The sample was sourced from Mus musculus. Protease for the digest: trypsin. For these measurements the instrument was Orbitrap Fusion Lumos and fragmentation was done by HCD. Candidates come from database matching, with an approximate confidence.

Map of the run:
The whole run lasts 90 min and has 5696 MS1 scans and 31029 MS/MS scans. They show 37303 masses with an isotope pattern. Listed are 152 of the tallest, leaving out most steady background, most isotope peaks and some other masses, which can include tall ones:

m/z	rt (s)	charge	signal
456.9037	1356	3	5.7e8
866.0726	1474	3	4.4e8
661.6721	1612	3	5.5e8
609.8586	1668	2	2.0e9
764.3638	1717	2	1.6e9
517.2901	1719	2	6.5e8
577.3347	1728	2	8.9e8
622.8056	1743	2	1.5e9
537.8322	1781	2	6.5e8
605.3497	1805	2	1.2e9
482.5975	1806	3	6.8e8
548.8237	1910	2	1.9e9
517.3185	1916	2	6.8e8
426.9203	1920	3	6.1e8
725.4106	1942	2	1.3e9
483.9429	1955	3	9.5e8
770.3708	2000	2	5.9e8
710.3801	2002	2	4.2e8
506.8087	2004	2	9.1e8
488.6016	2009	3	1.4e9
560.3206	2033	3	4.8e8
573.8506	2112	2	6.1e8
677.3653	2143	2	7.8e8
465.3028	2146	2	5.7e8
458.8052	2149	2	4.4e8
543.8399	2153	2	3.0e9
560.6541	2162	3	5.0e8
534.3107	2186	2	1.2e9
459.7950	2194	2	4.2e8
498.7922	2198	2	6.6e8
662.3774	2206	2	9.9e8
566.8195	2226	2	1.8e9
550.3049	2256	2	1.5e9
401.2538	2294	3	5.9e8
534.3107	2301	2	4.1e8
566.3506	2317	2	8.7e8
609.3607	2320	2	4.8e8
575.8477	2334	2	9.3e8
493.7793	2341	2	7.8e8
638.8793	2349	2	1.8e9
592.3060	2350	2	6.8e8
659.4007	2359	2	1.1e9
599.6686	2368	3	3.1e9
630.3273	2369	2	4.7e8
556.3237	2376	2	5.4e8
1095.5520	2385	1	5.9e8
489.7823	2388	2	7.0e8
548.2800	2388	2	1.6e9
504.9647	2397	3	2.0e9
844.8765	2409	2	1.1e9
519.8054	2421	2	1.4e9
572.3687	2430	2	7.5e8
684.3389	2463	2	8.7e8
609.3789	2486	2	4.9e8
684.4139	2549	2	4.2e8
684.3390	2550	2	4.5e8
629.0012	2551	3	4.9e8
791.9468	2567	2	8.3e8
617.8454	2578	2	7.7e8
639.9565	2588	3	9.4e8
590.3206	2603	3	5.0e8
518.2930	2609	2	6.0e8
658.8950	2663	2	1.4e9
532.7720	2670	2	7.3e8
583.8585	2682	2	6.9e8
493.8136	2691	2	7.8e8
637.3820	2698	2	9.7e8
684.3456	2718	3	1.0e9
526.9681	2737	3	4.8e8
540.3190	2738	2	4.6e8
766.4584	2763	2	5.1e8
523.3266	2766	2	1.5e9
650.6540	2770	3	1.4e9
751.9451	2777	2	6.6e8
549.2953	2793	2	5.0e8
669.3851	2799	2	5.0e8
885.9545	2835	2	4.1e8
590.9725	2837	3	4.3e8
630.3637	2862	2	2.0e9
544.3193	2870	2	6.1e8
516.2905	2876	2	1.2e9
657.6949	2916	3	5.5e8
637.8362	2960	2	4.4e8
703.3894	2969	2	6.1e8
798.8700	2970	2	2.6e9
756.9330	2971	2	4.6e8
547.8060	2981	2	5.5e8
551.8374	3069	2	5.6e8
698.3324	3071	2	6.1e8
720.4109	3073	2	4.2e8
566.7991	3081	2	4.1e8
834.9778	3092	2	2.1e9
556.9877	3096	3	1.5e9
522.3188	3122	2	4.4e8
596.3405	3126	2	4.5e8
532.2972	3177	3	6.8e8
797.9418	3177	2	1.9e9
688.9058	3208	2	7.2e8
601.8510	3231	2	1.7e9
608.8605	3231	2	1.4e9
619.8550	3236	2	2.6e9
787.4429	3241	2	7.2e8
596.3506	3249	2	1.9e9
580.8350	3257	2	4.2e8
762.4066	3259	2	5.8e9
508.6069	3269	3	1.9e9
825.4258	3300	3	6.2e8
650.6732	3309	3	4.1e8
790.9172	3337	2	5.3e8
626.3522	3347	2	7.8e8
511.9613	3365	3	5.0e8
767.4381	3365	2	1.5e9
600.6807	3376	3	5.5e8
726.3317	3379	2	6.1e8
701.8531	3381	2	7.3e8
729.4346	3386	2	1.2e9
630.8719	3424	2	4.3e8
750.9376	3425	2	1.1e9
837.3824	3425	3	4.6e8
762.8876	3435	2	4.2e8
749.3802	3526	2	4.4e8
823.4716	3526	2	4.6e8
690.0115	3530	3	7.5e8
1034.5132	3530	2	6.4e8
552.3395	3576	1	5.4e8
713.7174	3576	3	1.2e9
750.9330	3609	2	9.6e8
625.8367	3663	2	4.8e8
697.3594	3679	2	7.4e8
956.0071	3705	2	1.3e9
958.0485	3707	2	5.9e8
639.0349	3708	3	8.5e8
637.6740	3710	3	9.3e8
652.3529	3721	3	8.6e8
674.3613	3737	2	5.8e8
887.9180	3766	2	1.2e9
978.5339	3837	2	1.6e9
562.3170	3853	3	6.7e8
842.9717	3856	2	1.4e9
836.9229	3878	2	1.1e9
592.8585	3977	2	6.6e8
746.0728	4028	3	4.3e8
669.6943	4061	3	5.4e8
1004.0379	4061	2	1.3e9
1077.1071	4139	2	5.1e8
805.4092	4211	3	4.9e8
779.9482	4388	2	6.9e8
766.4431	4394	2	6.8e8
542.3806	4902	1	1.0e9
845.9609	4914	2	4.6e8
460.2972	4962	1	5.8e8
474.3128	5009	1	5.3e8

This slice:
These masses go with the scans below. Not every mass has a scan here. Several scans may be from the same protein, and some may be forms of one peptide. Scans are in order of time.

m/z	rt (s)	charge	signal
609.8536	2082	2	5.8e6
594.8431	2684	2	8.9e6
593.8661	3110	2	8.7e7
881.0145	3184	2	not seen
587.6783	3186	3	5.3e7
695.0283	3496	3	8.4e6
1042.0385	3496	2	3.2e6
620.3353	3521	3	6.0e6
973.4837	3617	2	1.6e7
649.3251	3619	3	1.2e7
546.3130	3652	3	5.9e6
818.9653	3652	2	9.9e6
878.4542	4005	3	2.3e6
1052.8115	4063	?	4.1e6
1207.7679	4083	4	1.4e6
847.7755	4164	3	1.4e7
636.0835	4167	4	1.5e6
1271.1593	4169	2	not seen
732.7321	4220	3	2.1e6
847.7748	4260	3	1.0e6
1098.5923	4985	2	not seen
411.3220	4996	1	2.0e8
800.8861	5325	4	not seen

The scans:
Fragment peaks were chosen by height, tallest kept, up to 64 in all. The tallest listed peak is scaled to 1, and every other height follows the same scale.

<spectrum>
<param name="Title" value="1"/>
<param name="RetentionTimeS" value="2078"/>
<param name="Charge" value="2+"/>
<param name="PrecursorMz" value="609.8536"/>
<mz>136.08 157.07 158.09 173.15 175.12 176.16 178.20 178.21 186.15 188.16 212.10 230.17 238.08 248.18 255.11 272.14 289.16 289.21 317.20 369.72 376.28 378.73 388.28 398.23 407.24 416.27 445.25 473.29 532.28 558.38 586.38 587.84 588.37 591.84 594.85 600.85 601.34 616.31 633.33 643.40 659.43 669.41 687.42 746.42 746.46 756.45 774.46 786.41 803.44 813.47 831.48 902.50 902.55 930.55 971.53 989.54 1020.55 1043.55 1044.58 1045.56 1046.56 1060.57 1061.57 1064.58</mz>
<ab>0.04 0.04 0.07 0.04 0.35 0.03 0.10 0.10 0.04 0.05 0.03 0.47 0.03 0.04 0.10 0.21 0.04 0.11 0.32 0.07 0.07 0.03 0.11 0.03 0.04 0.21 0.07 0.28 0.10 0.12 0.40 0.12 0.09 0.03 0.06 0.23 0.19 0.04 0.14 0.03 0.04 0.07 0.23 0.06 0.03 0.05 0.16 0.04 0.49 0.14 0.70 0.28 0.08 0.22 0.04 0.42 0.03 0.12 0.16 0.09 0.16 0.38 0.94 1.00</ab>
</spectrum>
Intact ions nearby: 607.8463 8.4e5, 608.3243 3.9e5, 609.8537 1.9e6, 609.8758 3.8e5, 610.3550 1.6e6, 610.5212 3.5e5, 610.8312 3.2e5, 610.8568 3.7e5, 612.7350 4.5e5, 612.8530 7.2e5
Possible peptides:
* (tmt)-SVGLTSGVNR [99%]
Assignments: y1-NH3 (158.09); y1 (175.12); whole tag (230.17); y2-NH3 (272.14); y2 (289.16); a1 (289.21); b1 (317.20); a2 (388.28); b2 (416.27); y4 (445.25); b3 (473.29); y5 (532.28); a4 (558.38); b4 (586.38); precursor-H2O 2+ (600.85); precursor-NH3 2+ (601.34); y6-NH3 (616.31); y6 (633.33); a5 (659.43); b5-H2O (669.41); b5 (687.42); y7 (746.42); a6 (746.46); b6-H2O (756.45); b6 (774.46); y8-NH3 (786.41); y8 (803.44); b7-H2O (813.47); b7 (831.48); y9 (902.50); a8 (902.55); b8 (930.55); b9 (1044.58)

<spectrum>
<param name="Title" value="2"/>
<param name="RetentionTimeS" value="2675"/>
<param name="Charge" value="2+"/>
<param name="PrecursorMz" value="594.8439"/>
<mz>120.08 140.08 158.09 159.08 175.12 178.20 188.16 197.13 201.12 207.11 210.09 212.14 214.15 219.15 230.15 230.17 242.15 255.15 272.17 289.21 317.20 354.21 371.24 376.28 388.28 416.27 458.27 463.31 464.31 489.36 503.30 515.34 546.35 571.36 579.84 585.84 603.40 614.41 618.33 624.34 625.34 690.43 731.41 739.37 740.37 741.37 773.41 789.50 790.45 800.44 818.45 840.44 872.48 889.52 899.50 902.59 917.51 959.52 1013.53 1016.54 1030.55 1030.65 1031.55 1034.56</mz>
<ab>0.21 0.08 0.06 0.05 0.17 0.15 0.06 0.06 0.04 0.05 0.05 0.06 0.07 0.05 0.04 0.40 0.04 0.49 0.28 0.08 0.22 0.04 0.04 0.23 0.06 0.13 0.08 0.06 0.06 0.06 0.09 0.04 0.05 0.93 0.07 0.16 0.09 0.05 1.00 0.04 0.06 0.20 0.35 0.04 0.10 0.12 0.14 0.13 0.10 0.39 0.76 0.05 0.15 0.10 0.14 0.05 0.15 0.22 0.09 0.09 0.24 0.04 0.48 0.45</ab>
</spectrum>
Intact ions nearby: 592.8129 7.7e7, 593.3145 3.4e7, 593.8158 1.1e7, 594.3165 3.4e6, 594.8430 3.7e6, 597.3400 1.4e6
Possible peptides:
* (tmt)-SVSDLSVPR [99%]
Assignments: y1-NH3 (158.09); y1 (175.12); internal VP (197.13); internal LS (201.12); whole tag (230.17); y2-NH3 (255.15); y2 (272.17); a1 (289.21); b1 (317.20); y3-NH3 (354.21); y3 (371.24); a2 (388.28); b2 (416.27); y4 (458.27); b3 (503.30); y5 (571.36); precursor-H2O 2+ (585.84); b4 (618.33); b5 (731.41); y7 (773.41); a6 (790.45); b6-H2O (800.44); b6 (818.45); y8 (872.48); a7 (889.52); b7-H2O (899.50); b7 (917.51)

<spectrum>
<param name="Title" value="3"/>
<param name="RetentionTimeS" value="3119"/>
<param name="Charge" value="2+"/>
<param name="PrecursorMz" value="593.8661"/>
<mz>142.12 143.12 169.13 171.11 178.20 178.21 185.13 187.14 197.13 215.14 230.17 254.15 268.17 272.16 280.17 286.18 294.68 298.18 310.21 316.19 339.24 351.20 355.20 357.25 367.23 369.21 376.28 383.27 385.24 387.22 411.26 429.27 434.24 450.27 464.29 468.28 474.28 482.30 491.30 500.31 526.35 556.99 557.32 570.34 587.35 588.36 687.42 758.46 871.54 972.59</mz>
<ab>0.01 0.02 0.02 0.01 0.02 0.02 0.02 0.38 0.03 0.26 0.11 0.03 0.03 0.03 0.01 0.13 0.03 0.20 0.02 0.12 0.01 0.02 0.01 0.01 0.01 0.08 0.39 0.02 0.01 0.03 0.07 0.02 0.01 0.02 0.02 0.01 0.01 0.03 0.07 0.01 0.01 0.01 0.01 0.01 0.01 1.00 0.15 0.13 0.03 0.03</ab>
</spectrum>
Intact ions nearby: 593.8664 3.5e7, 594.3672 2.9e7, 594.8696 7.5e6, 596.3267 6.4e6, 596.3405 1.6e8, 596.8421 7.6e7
Possible peptides:
* (tmt)-AQGLPDK(tmt) [80%]
Assignments: internal GL-CO (143.12); internal GL (171.11); whole tag (230.17); internal GLP (268.17); y1 (376.28); b2 (429.27); b3-H2O (468.28); y2-NH3 (474.28); y2 (491.30); y3-H2O (570.34); y3 (588.36); y5 (758.46)

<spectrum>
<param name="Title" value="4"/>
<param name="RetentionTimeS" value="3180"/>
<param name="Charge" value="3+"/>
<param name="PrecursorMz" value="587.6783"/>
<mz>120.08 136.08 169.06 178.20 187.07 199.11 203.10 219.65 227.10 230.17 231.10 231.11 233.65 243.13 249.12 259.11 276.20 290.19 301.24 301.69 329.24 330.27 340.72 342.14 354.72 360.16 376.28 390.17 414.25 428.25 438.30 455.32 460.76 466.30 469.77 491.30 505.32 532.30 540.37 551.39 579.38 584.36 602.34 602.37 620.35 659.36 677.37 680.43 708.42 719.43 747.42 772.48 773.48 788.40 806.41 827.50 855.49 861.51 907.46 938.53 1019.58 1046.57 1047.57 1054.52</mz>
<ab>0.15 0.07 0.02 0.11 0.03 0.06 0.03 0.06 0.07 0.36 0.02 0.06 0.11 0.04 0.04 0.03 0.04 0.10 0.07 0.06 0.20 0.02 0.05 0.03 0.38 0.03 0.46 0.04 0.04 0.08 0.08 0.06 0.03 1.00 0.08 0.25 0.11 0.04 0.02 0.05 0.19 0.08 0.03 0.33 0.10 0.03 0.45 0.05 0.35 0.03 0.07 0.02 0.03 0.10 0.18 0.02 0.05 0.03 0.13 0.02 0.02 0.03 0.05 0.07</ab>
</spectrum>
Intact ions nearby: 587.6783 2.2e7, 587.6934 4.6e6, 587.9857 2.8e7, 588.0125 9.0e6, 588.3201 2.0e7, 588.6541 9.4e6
Possible peptides:
* K(tmt)PEYLEGLPEK(tmt) [95%]
Assignments: imm Y (136.08); whole tag (230.17); y3 2+ (301.69); a1 (330.27); y1 (376.28); b2 (455.32); y2 (505.32); b3 (584.36); y3 (602.37); b9-NH3 2+ (620.35); a4 (719.43); b4 (747.42); y5 (772.48); b7 (1046.57)

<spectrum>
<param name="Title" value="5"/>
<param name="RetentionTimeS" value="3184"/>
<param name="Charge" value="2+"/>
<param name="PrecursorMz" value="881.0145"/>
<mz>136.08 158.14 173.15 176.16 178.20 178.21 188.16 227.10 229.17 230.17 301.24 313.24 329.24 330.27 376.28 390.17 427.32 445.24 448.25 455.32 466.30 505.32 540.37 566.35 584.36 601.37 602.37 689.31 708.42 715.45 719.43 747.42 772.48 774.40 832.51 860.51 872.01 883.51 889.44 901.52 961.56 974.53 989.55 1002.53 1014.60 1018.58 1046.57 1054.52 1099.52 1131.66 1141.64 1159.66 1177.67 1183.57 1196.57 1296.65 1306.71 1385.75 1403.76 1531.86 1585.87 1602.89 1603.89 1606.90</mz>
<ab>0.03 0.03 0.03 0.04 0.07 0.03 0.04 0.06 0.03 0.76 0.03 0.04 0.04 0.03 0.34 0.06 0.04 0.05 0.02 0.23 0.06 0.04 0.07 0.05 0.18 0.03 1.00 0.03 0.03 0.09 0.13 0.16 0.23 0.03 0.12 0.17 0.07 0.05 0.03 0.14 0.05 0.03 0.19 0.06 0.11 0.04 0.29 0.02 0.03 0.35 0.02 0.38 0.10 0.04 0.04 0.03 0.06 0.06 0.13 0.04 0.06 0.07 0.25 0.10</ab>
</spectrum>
The same neutral mass as scan 4, in a different charge state and at about the same time. Shared peaks include scan 4's b2, b3, b4, b7, y1, y2, y3 and y5.
Possible peptides:
* K(tmt)PEYLEGLPEK(tmt) [99%]
Assignments: imm Y (136.08); internal PE (227.10); whole tag (230.17); a1 (330.27); y1 (376.28); internal PEY (390.17); a2 (427.32); b2 (455.32); y2 (505.32); b3-H2O (566.35); b3 (584.36); y3 (602.37); internal PEYLEG (689.31); y4 (715.45); a4 (719.43); b4 (747.42); y5 (772.48); a5 (832.51); b5 (860.51); precursor-H2O 2+ (872.01); y6-H2O (883.51); y6 (901.52); a6 (961.56); b6 (989.55); y7 (1014.60); a7 (1018.58); b7 (1046.57); a8 (1131.66); b8-H2O (1141.64); b8 (1159.66); y8 (1177.67); y9 (1306.71); b10 (1385.75); y10 (1403.76)

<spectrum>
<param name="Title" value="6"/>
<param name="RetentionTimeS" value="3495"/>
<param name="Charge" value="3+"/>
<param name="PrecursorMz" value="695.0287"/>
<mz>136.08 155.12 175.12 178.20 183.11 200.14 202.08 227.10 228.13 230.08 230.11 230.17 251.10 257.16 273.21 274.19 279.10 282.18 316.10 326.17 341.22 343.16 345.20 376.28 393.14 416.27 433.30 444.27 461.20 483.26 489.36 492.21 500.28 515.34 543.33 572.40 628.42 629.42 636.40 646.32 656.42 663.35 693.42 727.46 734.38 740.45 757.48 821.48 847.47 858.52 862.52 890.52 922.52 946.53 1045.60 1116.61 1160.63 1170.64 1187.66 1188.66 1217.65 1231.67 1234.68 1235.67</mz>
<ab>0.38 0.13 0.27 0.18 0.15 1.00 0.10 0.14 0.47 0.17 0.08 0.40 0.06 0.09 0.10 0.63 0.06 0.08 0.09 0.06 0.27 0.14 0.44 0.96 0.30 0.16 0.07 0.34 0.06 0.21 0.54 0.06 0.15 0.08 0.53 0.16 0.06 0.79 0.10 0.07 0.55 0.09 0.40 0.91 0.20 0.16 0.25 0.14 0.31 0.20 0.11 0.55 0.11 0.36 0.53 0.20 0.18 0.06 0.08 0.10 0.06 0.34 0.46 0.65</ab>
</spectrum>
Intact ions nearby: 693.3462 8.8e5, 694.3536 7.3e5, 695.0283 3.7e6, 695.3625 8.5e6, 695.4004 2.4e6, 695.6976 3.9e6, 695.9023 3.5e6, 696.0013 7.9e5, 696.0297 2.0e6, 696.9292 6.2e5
Possible peptides:
* NLINDYVSNQTQGM(ox)IK(tmt) [99%]
Assignments: imm Y (136.08); a2 (200.14); b2 (228.13); whole tag (230.17); b3 (341.22); internal IND (343.16); y1 (376.28); internal NDY (393.14); y2 (489.36); internal NDYV (492.21); y3-CH4SO (572.40); y4-CH4SO (629.42); y3 (636.40); y4 (693.42); y5-CH4SO (757.48); y5 (821.48); y6-CH4SO (858.52); y6 (922.52); y9-CH4SO (1187.66); y9-CH4SO 13C (1188.66)

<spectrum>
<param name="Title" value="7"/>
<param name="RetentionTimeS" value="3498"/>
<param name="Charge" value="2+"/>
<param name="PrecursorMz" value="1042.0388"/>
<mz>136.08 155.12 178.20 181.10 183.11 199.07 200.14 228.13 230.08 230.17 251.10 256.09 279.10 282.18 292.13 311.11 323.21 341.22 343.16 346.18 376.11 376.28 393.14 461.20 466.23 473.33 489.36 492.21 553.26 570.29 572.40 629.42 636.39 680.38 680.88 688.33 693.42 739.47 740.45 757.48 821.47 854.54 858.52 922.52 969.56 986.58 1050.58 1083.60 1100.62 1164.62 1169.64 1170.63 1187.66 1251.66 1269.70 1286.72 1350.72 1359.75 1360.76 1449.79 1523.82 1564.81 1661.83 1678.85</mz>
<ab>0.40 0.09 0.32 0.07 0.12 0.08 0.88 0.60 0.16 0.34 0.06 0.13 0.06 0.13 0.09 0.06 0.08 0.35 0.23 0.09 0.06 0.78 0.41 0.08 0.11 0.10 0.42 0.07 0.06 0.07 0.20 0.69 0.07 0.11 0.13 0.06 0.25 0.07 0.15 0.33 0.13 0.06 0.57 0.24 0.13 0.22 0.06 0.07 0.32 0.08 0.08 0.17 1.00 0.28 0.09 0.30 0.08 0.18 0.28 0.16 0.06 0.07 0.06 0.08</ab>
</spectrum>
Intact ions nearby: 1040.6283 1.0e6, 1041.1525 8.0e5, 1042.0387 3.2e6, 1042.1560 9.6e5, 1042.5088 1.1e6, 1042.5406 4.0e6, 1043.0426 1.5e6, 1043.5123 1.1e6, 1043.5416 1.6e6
Same neutral mass as scan 6, in a different charge state and at about the same time. Recurring here: that scan's b2, b3, y1, y2, y3, y4, y5 and y6.
Possible peptides:
* NLINDYVSNQTQGM(ox)IK(tmt) [99%]
Assignments: imm Y (136.08); a2 (200.14); b2 (228.13); whole tag (230.17); b3-H2O (323.21); b3 (341.22); internal IND (343.16); y1 (376.28); internal NDY (393.14); y2 (489.36); internal NDYV (492.21); b5-NH3 (553.26); b5 (570.29); y3-CH4SO (572.40); y4-CH4SO (629.42); y3 (636.39); y4 (693.42); y5-CH4SO (757.48); y5 (821.47); y6-CH4SO (858.52); y6 (922.52); y7-CH4SO (986.58); y7 (1050.58); y8-CH4SO (1100.62); y8 (1164.62); y9-CH4SO (1187.66); y9 (1251.66); y10-CH4SO (1286.72); y10 (1350.72); y11-CH4SO (1449.79); y12-CH4SO (1564.81); y13-CH4SO (1678.85)

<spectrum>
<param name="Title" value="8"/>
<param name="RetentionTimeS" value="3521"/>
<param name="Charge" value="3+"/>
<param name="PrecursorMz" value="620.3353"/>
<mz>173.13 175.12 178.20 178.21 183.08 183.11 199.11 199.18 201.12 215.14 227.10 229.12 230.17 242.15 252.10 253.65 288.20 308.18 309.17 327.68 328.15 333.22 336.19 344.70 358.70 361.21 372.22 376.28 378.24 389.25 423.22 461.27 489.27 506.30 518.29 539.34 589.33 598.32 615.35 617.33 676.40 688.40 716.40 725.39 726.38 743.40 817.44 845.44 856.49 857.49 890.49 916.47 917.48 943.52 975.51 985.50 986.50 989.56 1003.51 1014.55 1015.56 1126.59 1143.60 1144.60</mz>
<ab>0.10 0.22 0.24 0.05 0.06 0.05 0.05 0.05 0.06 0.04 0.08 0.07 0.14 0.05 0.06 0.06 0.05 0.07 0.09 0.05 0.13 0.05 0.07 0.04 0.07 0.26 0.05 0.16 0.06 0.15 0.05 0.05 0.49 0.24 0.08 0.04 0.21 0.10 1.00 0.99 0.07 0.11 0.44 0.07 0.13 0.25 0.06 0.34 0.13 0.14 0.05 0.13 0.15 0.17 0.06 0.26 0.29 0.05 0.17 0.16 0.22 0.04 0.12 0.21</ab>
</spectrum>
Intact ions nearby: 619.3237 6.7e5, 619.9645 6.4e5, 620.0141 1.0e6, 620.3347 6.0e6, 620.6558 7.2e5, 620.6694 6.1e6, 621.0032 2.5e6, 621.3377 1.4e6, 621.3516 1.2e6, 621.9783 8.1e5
Possible peptides:
* (tmt)-MQQVEASLQPETLR [99%]
Assignments: internal SL-CO (173.13); y1 (175.12); internal SL-H2O (183.11); internal PE-CO (199.11); internal SL (201.12); internal TL (215.14); internal PE (227.10); internal VE (229.12); whole tag (230.17); internal LQ (242.15); y2 (288.20); y5 2+ (308.18); internal PET (328.15); a1 (333.22); b1 (361.21); y3-NH3 (372.22); y3 (389.25); a2 (461.27); b2 (489.27); y4 (518.29); a3 (589.33); y5-NH3 (598.32); y5 (615.35); b3 (617.33); a4 (688.40); b4 (716.40); y6-H2O (725.39); y6-NH3 (726.38); y6 (743.40); a5 (817.44); b5 (845.44); y7 (856.49); y7 13C (857.49); b6 (916.47); b6 13C (917.48); y8 (943.52); a7 (975.51); b7-H2O (985.50); b7-H2O 13C (986.50); b7 (1003.51); y9 (1014.55); y10 (1143.60)

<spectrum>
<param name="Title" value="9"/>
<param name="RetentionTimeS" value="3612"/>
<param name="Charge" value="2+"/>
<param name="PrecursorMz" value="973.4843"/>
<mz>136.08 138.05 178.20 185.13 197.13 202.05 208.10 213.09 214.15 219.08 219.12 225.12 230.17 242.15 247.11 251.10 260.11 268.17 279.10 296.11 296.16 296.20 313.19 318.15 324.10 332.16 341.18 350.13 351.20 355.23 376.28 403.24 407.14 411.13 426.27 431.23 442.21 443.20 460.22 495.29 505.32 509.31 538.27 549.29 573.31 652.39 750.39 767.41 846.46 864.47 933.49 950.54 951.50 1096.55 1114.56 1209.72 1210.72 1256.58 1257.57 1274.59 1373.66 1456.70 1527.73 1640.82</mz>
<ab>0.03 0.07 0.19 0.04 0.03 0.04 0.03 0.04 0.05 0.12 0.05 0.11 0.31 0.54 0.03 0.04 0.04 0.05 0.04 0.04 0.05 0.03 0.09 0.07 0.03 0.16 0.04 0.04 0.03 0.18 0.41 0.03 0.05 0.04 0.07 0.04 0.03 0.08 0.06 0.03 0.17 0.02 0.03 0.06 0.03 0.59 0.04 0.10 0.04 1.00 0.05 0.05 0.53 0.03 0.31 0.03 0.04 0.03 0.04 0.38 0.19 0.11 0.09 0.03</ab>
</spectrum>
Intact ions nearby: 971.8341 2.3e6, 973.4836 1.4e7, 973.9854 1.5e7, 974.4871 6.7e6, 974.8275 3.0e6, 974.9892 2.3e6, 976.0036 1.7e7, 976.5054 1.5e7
Possible peptides:
* IQLAM(ox)VC(cam)YSPDFEK(tmt) [99%]
Assignments: imm Y (136.08); internal LA (185.13); internal PD (213.09); a2 (214.15); internal AM(ox) (219.08); internal M(ox)V-CO (219.12); b2-NH3 (225.12); whole tag (230.17); b2 (242.15); internal M(ox)V (247.11); internal YS (251.10); internal VC(cam) (260.11); internal C(cam)Y-CO (296.11); internal QLA (313.19); internal AM(ox)V (318.15); internal C(cam)Y (324.10); internal LAM(ox) (332.16); b3 (355.23); y1 (376.28); internal M(ox)VC(cam) (407.14); internal C(cam)YS (411.13); b4 (426.27); internal LAM(ox)V (431.23); internal QLAM(ox) (460.22); y2 (505.32); b5-CH4SO (509.31); b5 (573.31); y3 (652.39); y4-NH3 (750.39); y4 (767.41); y5-H2O (846.46); y5 (864.47); y6-H2O (933.49); y6 (951.50); y7-H2O (1096.55); y7 (1114.56); y8-H2O (1256.58); y8-NH3 (1257.57); y8 (1274.59); y9 (1373.66); y10-CH4SO (1456.70); y11-CH4SO (1527.73); y12-CH4SO (1640.82)

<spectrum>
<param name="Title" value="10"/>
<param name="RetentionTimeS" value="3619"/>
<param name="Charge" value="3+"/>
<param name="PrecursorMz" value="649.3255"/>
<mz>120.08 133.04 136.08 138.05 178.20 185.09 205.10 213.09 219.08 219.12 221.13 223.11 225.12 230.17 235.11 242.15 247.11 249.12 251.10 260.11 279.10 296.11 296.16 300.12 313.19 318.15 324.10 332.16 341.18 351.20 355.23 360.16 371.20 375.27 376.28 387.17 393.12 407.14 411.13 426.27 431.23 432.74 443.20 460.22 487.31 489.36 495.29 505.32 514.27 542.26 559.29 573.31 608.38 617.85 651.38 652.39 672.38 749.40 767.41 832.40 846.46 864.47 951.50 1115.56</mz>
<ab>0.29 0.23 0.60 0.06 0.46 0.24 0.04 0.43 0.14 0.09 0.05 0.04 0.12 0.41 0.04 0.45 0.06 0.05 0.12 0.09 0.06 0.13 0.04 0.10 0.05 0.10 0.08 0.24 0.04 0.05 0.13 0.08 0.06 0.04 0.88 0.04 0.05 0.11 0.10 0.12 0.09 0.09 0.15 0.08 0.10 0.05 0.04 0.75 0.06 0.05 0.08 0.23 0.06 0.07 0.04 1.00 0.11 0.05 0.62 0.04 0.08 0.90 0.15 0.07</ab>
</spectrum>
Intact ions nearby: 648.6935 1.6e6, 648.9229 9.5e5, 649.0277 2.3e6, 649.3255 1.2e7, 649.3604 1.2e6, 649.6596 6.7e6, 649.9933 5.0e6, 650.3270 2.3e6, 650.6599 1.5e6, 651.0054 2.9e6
Same neutral mass as scan 9, at another charge and at about the same time. Shared peaks include that scan's b4, b5, y1, y2, y3, y4, y5 and y6.
Possible peptides:
* IQLAM(ox)VC(cam)YSPDFEK(tmt) [99%]
Assignments: imm F (120.08); imm C(cam) (133.04); imm Y (136.08); internal SP (185.09); internal PD (213.09); internal AM(ox) (219.08); internal M(ox)V-CO (219.12); internal YS-CO (223.11); b2-NH3 (225.12); whole tag (230.17); b2 (242.15); internal M(ox)V (247.11); internal YS (251.10); internal VC(cam) (260.11); internal C(cam)Y-CO (296.11); internal SPD (300.12); internal QLA (313.19); internal AM(ox)V (318.15); internal C(cam)Y (324.10); internal LAM(ox) (332.16); b3 (355.23); internal PDF (360.16); y1 (376.28); internal C(cam)YS-H2O (393.12); internal M(ox)VC(cam) (407.14); internal C(cam)YS (411.13); b4 (426.27); internal LAM(ox)V (431.23); y5 2+ (432.74); internal QLAM(ox) (460.22); y2-H2O (487.31); y2 (505.32); b5 (573.31); b6-CH4SO (608.38); y3 (652.39); b6 (672.38); y4-H2O (749.40); y4 (767.41); b7 (832.40); y5-H2O (846.46); y5 (864.47); y6 (951.50)

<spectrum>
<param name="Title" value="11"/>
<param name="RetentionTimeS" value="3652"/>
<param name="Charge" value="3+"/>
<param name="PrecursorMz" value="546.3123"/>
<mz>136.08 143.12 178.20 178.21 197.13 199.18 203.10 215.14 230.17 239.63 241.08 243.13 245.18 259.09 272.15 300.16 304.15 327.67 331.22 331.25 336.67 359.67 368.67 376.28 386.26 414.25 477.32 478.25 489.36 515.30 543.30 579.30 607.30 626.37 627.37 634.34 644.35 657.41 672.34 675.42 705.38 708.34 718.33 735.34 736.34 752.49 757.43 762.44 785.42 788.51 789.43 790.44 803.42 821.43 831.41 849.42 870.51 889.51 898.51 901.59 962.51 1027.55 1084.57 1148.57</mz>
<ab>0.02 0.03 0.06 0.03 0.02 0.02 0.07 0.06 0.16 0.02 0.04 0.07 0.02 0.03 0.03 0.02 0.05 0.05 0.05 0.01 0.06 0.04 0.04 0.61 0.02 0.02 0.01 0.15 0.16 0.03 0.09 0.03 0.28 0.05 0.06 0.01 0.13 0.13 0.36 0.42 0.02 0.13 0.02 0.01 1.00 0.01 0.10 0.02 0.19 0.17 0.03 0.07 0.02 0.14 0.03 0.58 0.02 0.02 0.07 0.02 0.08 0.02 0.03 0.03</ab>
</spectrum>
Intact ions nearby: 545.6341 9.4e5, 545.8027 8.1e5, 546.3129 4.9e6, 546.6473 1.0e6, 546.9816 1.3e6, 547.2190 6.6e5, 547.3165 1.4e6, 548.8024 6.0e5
Possible peptides:
* (tmt)-TM(ox)EEILEGLK(tmt) [99%]
Assignments: internal EI-CO (215.14); whole tag (230.17); internal EE-H2O (241.08); internal EI (243.13); y2 2+ (245.18); internal EE (259.09); internal LEG (300.16); b1 (331.22); y1 (376.28); b2-CH4SO (414.25); b2 (478.25); y2 (489.36); b3-CH4SO (543.30); a3 (579.30); b3 (607.30); y4-H2O (657.41); b4-CH4SO (672.34); y4 (675.42); a4 (708.34); b4-H2O (718.33); b4 (736.34); b5-CH4SO (785.42); y5 (788.51); a5 (821.43); b5-H2O (831.41); b5 (849.42); b6-CH4SO (898.51); y6 (901.59); b6 (962.51); b7-CH4SO (1027.55); b8-CH4SO (1084.57); b8 (1148.57)

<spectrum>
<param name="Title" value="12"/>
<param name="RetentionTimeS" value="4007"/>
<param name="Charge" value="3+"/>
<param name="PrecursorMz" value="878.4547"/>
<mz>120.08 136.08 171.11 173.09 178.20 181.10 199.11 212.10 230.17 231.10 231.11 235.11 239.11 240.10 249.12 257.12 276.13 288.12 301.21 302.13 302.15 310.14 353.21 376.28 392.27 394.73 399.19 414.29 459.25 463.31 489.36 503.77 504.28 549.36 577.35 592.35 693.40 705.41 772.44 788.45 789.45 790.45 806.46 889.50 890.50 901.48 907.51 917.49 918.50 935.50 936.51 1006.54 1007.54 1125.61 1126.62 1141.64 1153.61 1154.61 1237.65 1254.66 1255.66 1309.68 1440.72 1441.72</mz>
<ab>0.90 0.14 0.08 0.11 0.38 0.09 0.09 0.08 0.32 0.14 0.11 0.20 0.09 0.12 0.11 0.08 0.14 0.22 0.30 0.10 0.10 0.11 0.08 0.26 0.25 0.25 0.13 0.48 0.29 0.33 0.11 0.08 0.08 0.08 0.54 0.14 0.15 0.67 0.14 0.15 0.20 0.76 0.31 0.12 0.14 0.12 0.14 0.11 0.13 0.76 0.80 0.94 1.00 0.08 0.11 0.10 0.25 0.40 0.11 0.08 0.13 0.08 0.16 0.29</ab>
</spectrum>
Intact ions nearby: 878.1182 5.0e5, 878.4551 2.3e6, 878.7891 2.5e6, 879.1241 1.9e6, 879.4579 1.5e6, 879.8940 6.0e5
Possible peptides: none found

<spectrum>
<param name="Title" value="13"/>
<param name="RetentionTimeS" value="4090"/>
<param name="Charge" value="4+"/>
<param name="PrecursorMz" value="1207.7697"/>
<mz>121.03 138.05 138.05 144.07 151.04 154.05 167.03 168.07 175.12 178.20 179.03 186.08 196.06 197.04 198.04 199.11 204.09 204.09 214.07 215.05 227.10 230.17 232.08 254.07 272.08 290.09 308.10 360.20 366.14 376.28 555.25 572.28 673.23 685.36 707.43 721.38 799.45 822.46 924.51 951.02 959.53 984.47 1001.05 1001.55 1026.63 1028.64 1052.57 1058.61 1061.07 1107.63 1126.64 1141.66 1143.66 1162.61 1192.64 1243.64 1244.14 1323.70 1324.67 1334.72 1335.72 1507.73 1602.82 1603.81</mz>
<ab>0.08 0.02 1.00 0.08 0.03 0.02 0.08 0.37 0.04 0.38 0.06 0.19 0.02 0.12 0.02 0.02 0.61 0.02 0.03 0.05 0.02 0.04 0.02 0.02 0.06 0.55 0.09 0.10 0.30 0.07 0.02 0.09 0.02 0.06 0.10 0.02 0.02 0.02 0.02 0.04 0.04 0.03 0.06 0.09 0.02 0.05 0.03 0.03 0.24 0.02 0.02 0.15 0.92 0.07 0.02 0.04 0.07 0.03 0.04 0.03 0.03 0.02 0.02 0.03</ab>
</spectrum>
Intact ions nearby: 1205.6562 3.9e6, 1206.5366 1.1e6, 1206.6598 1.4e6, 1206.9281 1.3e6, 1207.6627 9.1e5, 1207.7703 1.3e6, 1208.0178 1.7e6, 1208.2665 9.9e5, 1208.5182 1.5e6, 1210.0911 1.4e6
Possible peptides:
* (tmt)-YTGN(HexNAc5Hex6NeuGc3)ASALLILPDQGR picked at isotope +1 [90%]
Assignments: ox HexNAc fragment (138.05); ox HexNAc fragment (144.07); ox HexNAc-2H2O (168.07); y1 (175.12); ox HexNAc-H2O (186.08); ox HexNAc (204.09); whole tag (230.17); ox NeuGc-H2O (290.09); ox NeuGc (308.10); y3 (360.20); ox HexHexNAc (366.14); y5-NH3 (555.25); y5 (572.28); y6 (685.36); Y0 2+ (959.53); Y1 2+ (1061.07); Y2 2+ (1162.61); Y3 2+ (1243.64); Y3 2+ 13C (1244.14); Y4 2+ (1324.67)

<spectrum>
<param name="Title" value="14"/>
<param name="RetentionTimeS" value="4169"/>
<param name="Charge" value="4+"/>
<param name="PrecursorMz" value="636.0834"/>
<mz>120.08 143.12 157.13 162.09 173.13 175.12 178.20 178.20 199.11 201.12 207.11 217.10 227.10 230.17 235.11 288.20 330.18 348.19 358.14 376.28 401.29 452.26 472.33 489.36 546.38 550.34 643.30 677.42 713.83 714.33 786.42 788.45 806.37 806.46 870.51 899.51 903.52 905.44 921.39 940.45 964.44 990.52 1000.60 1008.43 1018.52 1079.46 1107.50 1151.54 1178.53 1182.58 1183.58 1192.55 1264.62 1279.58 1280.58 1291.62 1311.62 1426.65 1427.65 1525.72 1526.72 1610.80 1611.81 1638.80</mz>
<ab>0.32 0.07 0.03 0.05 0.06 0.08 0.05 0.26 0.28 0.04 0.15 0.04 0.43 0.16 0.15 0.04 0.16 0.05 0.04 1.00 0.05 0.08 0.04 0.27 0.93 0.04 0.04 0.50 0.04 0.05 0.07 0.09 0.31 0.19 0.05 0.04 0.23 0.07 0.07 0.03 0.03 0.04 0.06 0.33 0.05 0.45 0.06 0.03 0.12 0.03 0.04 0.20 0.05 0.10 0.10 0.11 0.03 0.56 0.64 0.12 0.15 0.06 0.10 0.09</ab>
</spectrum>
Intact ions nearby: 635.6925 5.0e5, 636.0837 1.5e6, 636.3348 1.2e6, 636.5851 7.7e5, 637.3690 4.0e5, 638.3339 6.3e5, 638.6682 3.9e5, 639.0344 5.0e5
Possible peptides:
* FSIASDYRLEEDVLPEMGIK(tmt) [99%]
Assignments: imm F (120.08); internal SI-CO (173.13); internal PE-CO (199.11); internal SI (201.12); a2 (207.11); b2-H2O (217.10); internal PE (227.10); whole tag (230.17); b2 (235.11); b3-H2O (330.18); b3 (348.19); internal PEM (358.14); y1 (376.28); y6 2+ (452.26); y2 (489.36); y3 (546.38); y4 (677.42); b12 2+ (713.83); b12 2+ 13C (714.33); y5-H2O (788.45); y5 (806.46); y6 (903.52); b8 (940.45); b10 (1182.58); b10 13C (1183.58); b11 (1311.62); b12 (1426.65); b12 13C (1427.65); b13 (1525.72); b13 13C (1526.72); a14 (1610.80); a14 13C (1611.81); b14 (1638.80)

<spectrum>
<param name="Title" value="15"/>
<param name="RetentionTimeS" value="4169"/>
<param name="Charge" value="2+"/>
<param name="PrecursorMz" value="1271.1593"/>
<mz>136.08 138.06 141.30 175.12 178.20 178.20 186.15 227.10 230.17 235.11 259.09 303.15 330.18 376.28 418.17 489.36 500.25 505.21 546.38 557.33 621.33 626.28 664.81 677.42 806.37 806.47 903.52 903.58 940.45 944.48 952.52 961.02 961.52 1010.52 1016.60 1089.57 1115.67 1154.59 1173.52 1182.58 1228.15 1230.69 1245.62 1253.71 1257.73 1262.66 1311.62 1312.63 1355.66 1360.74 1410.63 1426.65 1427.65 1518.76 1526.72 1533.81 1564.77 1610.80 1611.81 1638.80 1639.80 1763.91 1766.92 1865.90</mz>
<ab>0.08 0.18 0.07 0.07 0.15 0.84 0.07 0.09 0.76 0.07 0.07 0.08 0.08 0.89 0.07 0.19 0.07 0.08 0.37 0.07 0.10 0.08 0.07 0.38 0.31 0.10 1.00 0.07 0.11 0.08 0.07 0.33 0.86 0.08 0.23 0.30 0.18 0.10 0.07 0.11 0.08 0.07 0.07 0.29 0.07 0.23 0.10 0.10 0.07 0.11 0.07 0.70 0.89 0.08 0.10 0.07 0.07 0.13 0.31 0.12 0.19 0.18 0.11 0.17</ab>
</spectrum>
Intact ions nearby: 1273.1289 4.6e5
The same neutral mass as scan 14, in a different charge state and at about the same time. The peaks in common include that scan's b12, b14, y1, y2, y3, y4, y5 and y6.
Possible peptides:
* FSIASDYRLEEDVLPEMGIK(tmt) [99%]
Assignments: imm Y (136.08); internal PE (227.10); whole tag (230.17); b2 (235.11); internal EE (259.09); b3-H2O (330.18); y1 (376.28); y2 (489.36); y3 (546.38); y4 (677.42); y5 (806.47); y6 (903.52); b8 (940.45); y14 2+ (961.02); y7 (1016.60); y8 (1115.67); b10 (1182.58); y9 (1230.69); precursor-NH3 2+ (1262.66); b11 (1311.62); b11 13C (1312.63); b12 (1426.65); b12 13C (1427.65); a14 (1610.80); b14 (1638.80); b14 13C (1639.80)

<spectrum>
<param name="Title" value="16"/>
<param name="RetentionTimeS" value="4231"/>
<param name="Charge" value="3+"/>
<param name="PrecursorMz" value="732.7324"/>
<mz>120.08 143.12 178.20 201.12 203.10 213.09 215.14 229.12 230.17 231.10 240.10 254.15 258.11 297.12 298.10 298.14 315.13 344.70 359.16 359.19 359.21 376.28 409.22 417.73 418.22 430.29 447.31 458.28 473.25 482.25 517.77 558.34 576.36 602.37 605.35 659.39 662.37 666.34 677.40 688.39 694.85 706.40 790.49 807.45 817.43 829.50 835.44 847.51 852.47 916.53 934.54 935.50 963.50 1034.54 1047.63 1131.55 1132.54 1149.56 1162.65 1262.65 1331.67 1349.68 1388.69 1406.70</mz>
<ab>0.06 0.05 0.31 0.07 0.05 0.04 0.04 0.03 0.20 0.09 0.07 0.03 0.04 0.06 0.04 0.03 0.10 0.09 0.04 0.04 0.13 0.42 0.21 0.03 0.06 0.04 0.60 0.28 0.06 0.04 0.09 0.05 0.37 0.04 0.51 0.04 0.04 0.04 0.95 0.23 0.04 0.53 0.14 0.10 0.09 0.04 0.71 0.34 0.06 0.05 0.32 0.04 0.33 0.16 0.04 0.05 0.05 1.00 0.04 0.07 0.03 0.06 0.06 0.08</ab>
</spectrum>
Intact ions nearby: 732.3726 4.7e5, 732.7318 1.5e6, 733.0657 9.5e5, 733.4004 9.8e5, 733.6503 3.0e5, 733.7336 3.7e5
Possible peptides:
* (tmt)-EVFTEQADLSGITEAK(tmt) [99%]
Assignments: imm F (120.08); internal LS (201.12); internal TE-CO (203.10); internal TE-H2O (213.09); internal IT (215.14); internal DL (229.12); whole tag (230.17); internal TE (231.10); internal EQ-H2O (240.10); internal EQ (258.11); internal QAD (315.13); internal TEQ (359.16); internal SGIT (359.19); b1 (359.21); y1 (376.28); a2 (430.29); y2 (447.31); b2 (458.28); y3-H2O (558.34); y3 (576.36); b3 (605.35); y4-H2O (659.39); y4 (677.40); b4-H2O (688.39); b4 (706.40); y5 (790.49); a5 (807.45); b5-H2O (817.43); y6-H2O (829.50); b5 (835.44); y6 (847.51); y7-H2O (916.53); y7 (934.54); a6 (935.50); b6 (963.50); b7 (1034.54); y8 (1047.63); b8-H2O (1131.55); b8-NH3 (1132.54); b8 (1149.56); y9 (1162.65); b9 (1262.65); b10-H2O (1331.67); b10 (1349.68); b11-H2O (1388.69); b11 (1406.70)

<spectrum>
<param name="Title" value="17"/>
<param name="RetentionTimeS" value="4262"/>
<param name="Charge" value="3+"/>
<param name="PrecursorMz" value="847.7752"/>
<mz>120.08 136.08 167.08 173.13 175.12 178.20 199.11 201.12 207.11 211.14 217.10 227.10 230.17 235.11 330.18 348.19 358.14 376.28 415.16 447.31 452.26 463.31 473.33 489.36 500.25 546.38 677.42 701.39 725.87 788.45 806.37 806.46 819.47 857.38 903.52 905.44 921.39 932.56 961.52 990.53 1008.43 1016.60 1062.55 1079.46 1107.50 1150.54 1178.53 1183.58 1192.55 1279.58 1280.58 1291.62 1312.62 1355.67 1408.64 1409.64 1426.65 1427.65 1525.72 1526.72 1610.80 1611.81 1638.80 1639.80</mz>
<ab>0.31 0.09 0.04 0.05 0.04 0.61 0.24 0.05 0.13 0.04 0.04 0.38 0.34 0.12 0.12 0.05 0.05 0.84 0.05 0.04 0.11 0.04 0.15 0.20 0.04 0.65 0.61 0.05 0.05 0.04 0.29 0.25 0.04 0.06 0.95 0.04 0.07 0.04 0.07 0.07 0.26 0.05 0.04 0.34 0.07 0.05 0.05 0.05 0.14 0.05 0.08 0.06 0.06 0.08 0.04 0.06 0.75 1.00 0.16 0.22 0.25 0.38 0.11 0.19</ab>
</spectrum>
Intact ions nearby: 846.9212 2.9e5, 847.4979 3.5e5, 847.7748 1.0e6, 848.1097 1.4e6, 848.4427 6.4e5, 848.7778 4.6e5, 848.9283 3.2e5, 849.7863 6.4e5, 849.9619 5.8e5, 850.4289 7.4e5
Same neutral mass as scan 15, in a different charge state, but 2 min later. Recurring here: that scan's b14, y1, y2, y3, y4, y5, y6 and y7.
Possible peptides:
* FSIASDYRLEEDVLPEMGIK(tmt) [99%]
Assignments: imm F (120.08); imm Y (136.08); internal SI-CO (173.13); internal PE-CO (199.11); internal SI (201.12); a2 (207.11); internal LP (211.14); b2-H2O (217.10); internal PE (227.10); whole tag (230.17); b2 (235.11); b3-H2O (330.18); b3 (348.19); internal PEM (358.14); y1 (376.28); internal PEMG (415.16); y6 2+ (452.26); y2 (489.36); y3 (546.38); y4 (677.42); y5-H2O (788.45); y5 (806.46); y6 (903.52); y7 (1016.60); b12-H2O (1408.64); b12-H2O 13C (1409.64); b12 (1426.65); b12 13C (1427.65); b13 (1525.72); b13 13C (1526.72); a14 (1610.80); a14 13C (1611.81); b14 (1638.80); b14 13C (1639.80)

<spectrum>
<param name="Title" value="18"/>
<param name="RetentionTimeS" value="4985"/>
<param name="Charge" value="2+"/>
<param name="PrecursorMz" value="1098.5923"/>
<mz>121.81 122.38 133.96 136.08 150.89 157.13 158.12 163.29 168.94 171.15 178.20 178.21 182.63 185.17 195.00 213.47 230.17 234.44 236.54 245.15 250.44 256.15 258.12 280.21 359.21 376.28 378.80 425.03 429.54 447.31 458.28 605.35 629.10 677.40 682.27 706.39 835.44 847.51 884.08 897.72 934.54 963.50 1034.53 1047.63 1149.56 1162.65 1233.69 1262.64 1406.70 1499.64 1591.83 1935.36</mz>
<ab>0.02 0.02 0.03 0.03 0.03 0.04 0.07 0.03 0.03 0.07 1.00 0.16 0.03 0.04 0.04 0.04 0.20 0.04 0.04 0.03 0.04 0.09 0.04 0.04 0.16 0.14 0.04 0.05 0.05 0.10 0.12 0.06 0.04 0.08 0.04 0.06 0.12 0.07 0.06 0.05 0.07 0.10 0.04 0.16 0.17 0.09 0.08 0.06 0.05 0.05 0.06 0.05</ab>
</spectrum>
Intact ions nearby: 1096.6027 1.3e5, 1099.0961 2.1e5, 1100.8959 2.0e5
The same neutral mass as scan 16, in a different charge state, but 13 min later. Recurring here: scan 16's b11, y1, y2, y4, y6, y7, y8 and y9.
Possible peptides:
* (tmt)-EVFTEQADLSGITEAK(tmt) [99%]
Assignments: whole tag (230.17); b1 (359.21); y1 (376.28); y2 (447.31); b2 (458.28); b3 (605.35); y4 (677.40); b4 (706.39); b5 (835.44); y6 (847.51); y7 (934.54); b6 (963.50); b7 (1034.53); y8 (1047.63); b8 (1149.56); y9 (1162.65); y10 (1233.69); b9 (1262.64); b11 (1406.70); y13 (1591.83)

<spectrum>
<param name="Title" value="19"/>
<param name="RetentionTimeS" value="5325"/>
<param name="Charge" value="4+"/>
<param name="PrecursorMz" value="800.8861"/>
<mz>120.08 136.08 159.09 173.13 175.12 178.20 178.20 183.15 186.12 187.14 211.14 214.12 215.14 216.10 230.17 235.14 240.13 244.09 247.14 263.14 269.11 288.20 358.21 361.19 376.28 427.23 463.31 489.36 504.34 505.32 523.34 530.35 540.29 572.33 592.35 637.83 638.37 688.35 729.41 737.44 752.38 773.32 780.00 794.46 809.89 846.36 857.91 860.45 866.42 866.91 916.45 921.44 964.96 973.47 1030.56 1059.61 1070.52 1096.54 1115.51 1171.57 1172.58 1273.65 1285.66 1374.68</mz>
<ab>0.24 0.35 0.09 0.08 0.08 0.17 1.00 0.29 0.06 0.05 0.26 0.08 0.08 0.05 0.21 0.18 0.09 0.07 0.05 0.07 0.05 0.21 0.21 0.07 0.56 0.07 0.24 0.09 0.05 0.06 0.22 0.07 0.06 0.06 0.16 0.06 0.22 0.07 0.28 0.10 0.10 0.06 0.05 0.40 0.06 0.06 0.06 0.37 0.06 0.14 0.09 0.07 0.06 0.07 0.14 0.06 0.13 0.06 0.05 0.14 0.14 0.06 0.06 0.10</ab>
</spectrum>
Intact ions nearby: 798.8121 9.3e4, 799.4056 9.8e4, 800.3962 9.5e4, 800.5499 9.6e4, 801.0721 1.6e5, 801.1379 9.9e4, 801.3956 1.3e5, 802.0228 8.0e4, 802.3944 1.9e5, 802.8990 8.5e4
Possible peptides: unassigned

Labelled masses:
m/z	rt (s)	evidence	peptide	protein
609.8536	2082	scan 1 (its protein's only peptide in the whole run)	(tmt)-SVGLTSGVNR	Pex11a (rests on one peptide)
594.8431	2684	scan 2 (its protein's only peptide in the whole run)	(tmt)-SVSDLSVPR	Slc25a20 (rests on one peptide)
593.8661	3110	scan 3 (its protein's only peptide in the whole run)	(tmt)-AQGLPDK(tmt) (uncertain)	Syt16, if the peptide is right (rests on one peptide)
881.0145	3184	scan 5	K(tmt)PEYLEGLPEK(tmt)	Gstm2
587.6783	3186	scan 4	K(tmt)PEYLEGLPEK(tmt)	Gstm2
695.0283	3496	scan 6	NLINDYVSNQTQGM(ox)IK(tmt)	Serpina3k
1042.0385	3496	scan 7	NLINDYVSNQTQGM(ox)IK(tmt)	Serpina3k
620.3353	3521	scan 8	(tmt)-MQQVEASLQPETLR	Serpina3k (or a close relative)
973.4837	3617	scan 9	IQLAM(ox)VC(cam)YSPDFEK(tmt)	Gstm2
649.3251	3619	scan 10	IQLAM(ox)VC(cam)YSPDFEK(tmt)	Gstm2
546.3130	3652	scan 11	(tmt)-TM(ox)EEILEGLK(tmt)	Serpina3k
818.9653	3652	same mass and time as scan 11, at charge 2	(tmt)-TM(ox)EEILEGLK(tmt)	Serpina3k
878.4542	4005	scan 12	unlabelled	-
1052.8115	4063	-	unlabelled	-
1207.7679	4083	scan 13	(tmt)-YTGN(HexNAc5Hex6NeuGc3)ASALLILPDQGR picked at isotope +1	Serpina3k
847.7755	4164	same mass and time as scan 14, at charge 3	FSIASDYRLEEDVLPEMGIK(tmt)	Serpina3k
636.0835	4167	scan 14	FSIASDYRLEEDVLPEMGIK(tmt)	Serpina3k
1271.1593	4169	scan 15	FSIASDYRLEEDVLPEMGIK(tmt)	Serpina3k
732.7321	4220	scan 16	(tmt)-EVFTEQADLSGITEAK(tmt)	Serpina3k
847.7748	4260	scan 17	FSIASDYRLEEDVLPEMGIK(tmt)	Serpina3k
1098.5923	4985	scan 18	(tmt)-EVFTEQADLSGITEAK(tmt)	Serpina3k
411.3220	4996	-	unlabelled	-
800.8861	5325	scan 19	unlabelled	-

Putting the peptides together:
- Scans 4, 5, 9 and 10: 2 peptides of Glutathione S-transferase Mu 2 (Gstm2, P15626). These scans cover residues 109-122 and 124-134 of its 218 residues.
- Scans 6, 7, 8, 11, 13, 14, 15, 16, 17 and 18: 6 peptides of Serine (or cysteine) peptidase inhibitor, clade A, member 3K (Serpina3k, A0A0R4J0I1). These scans cover residues 94-103, 177-192, 267-296 and 315-350 of its 418 residues. 1 of the peptides could also come from a close relative.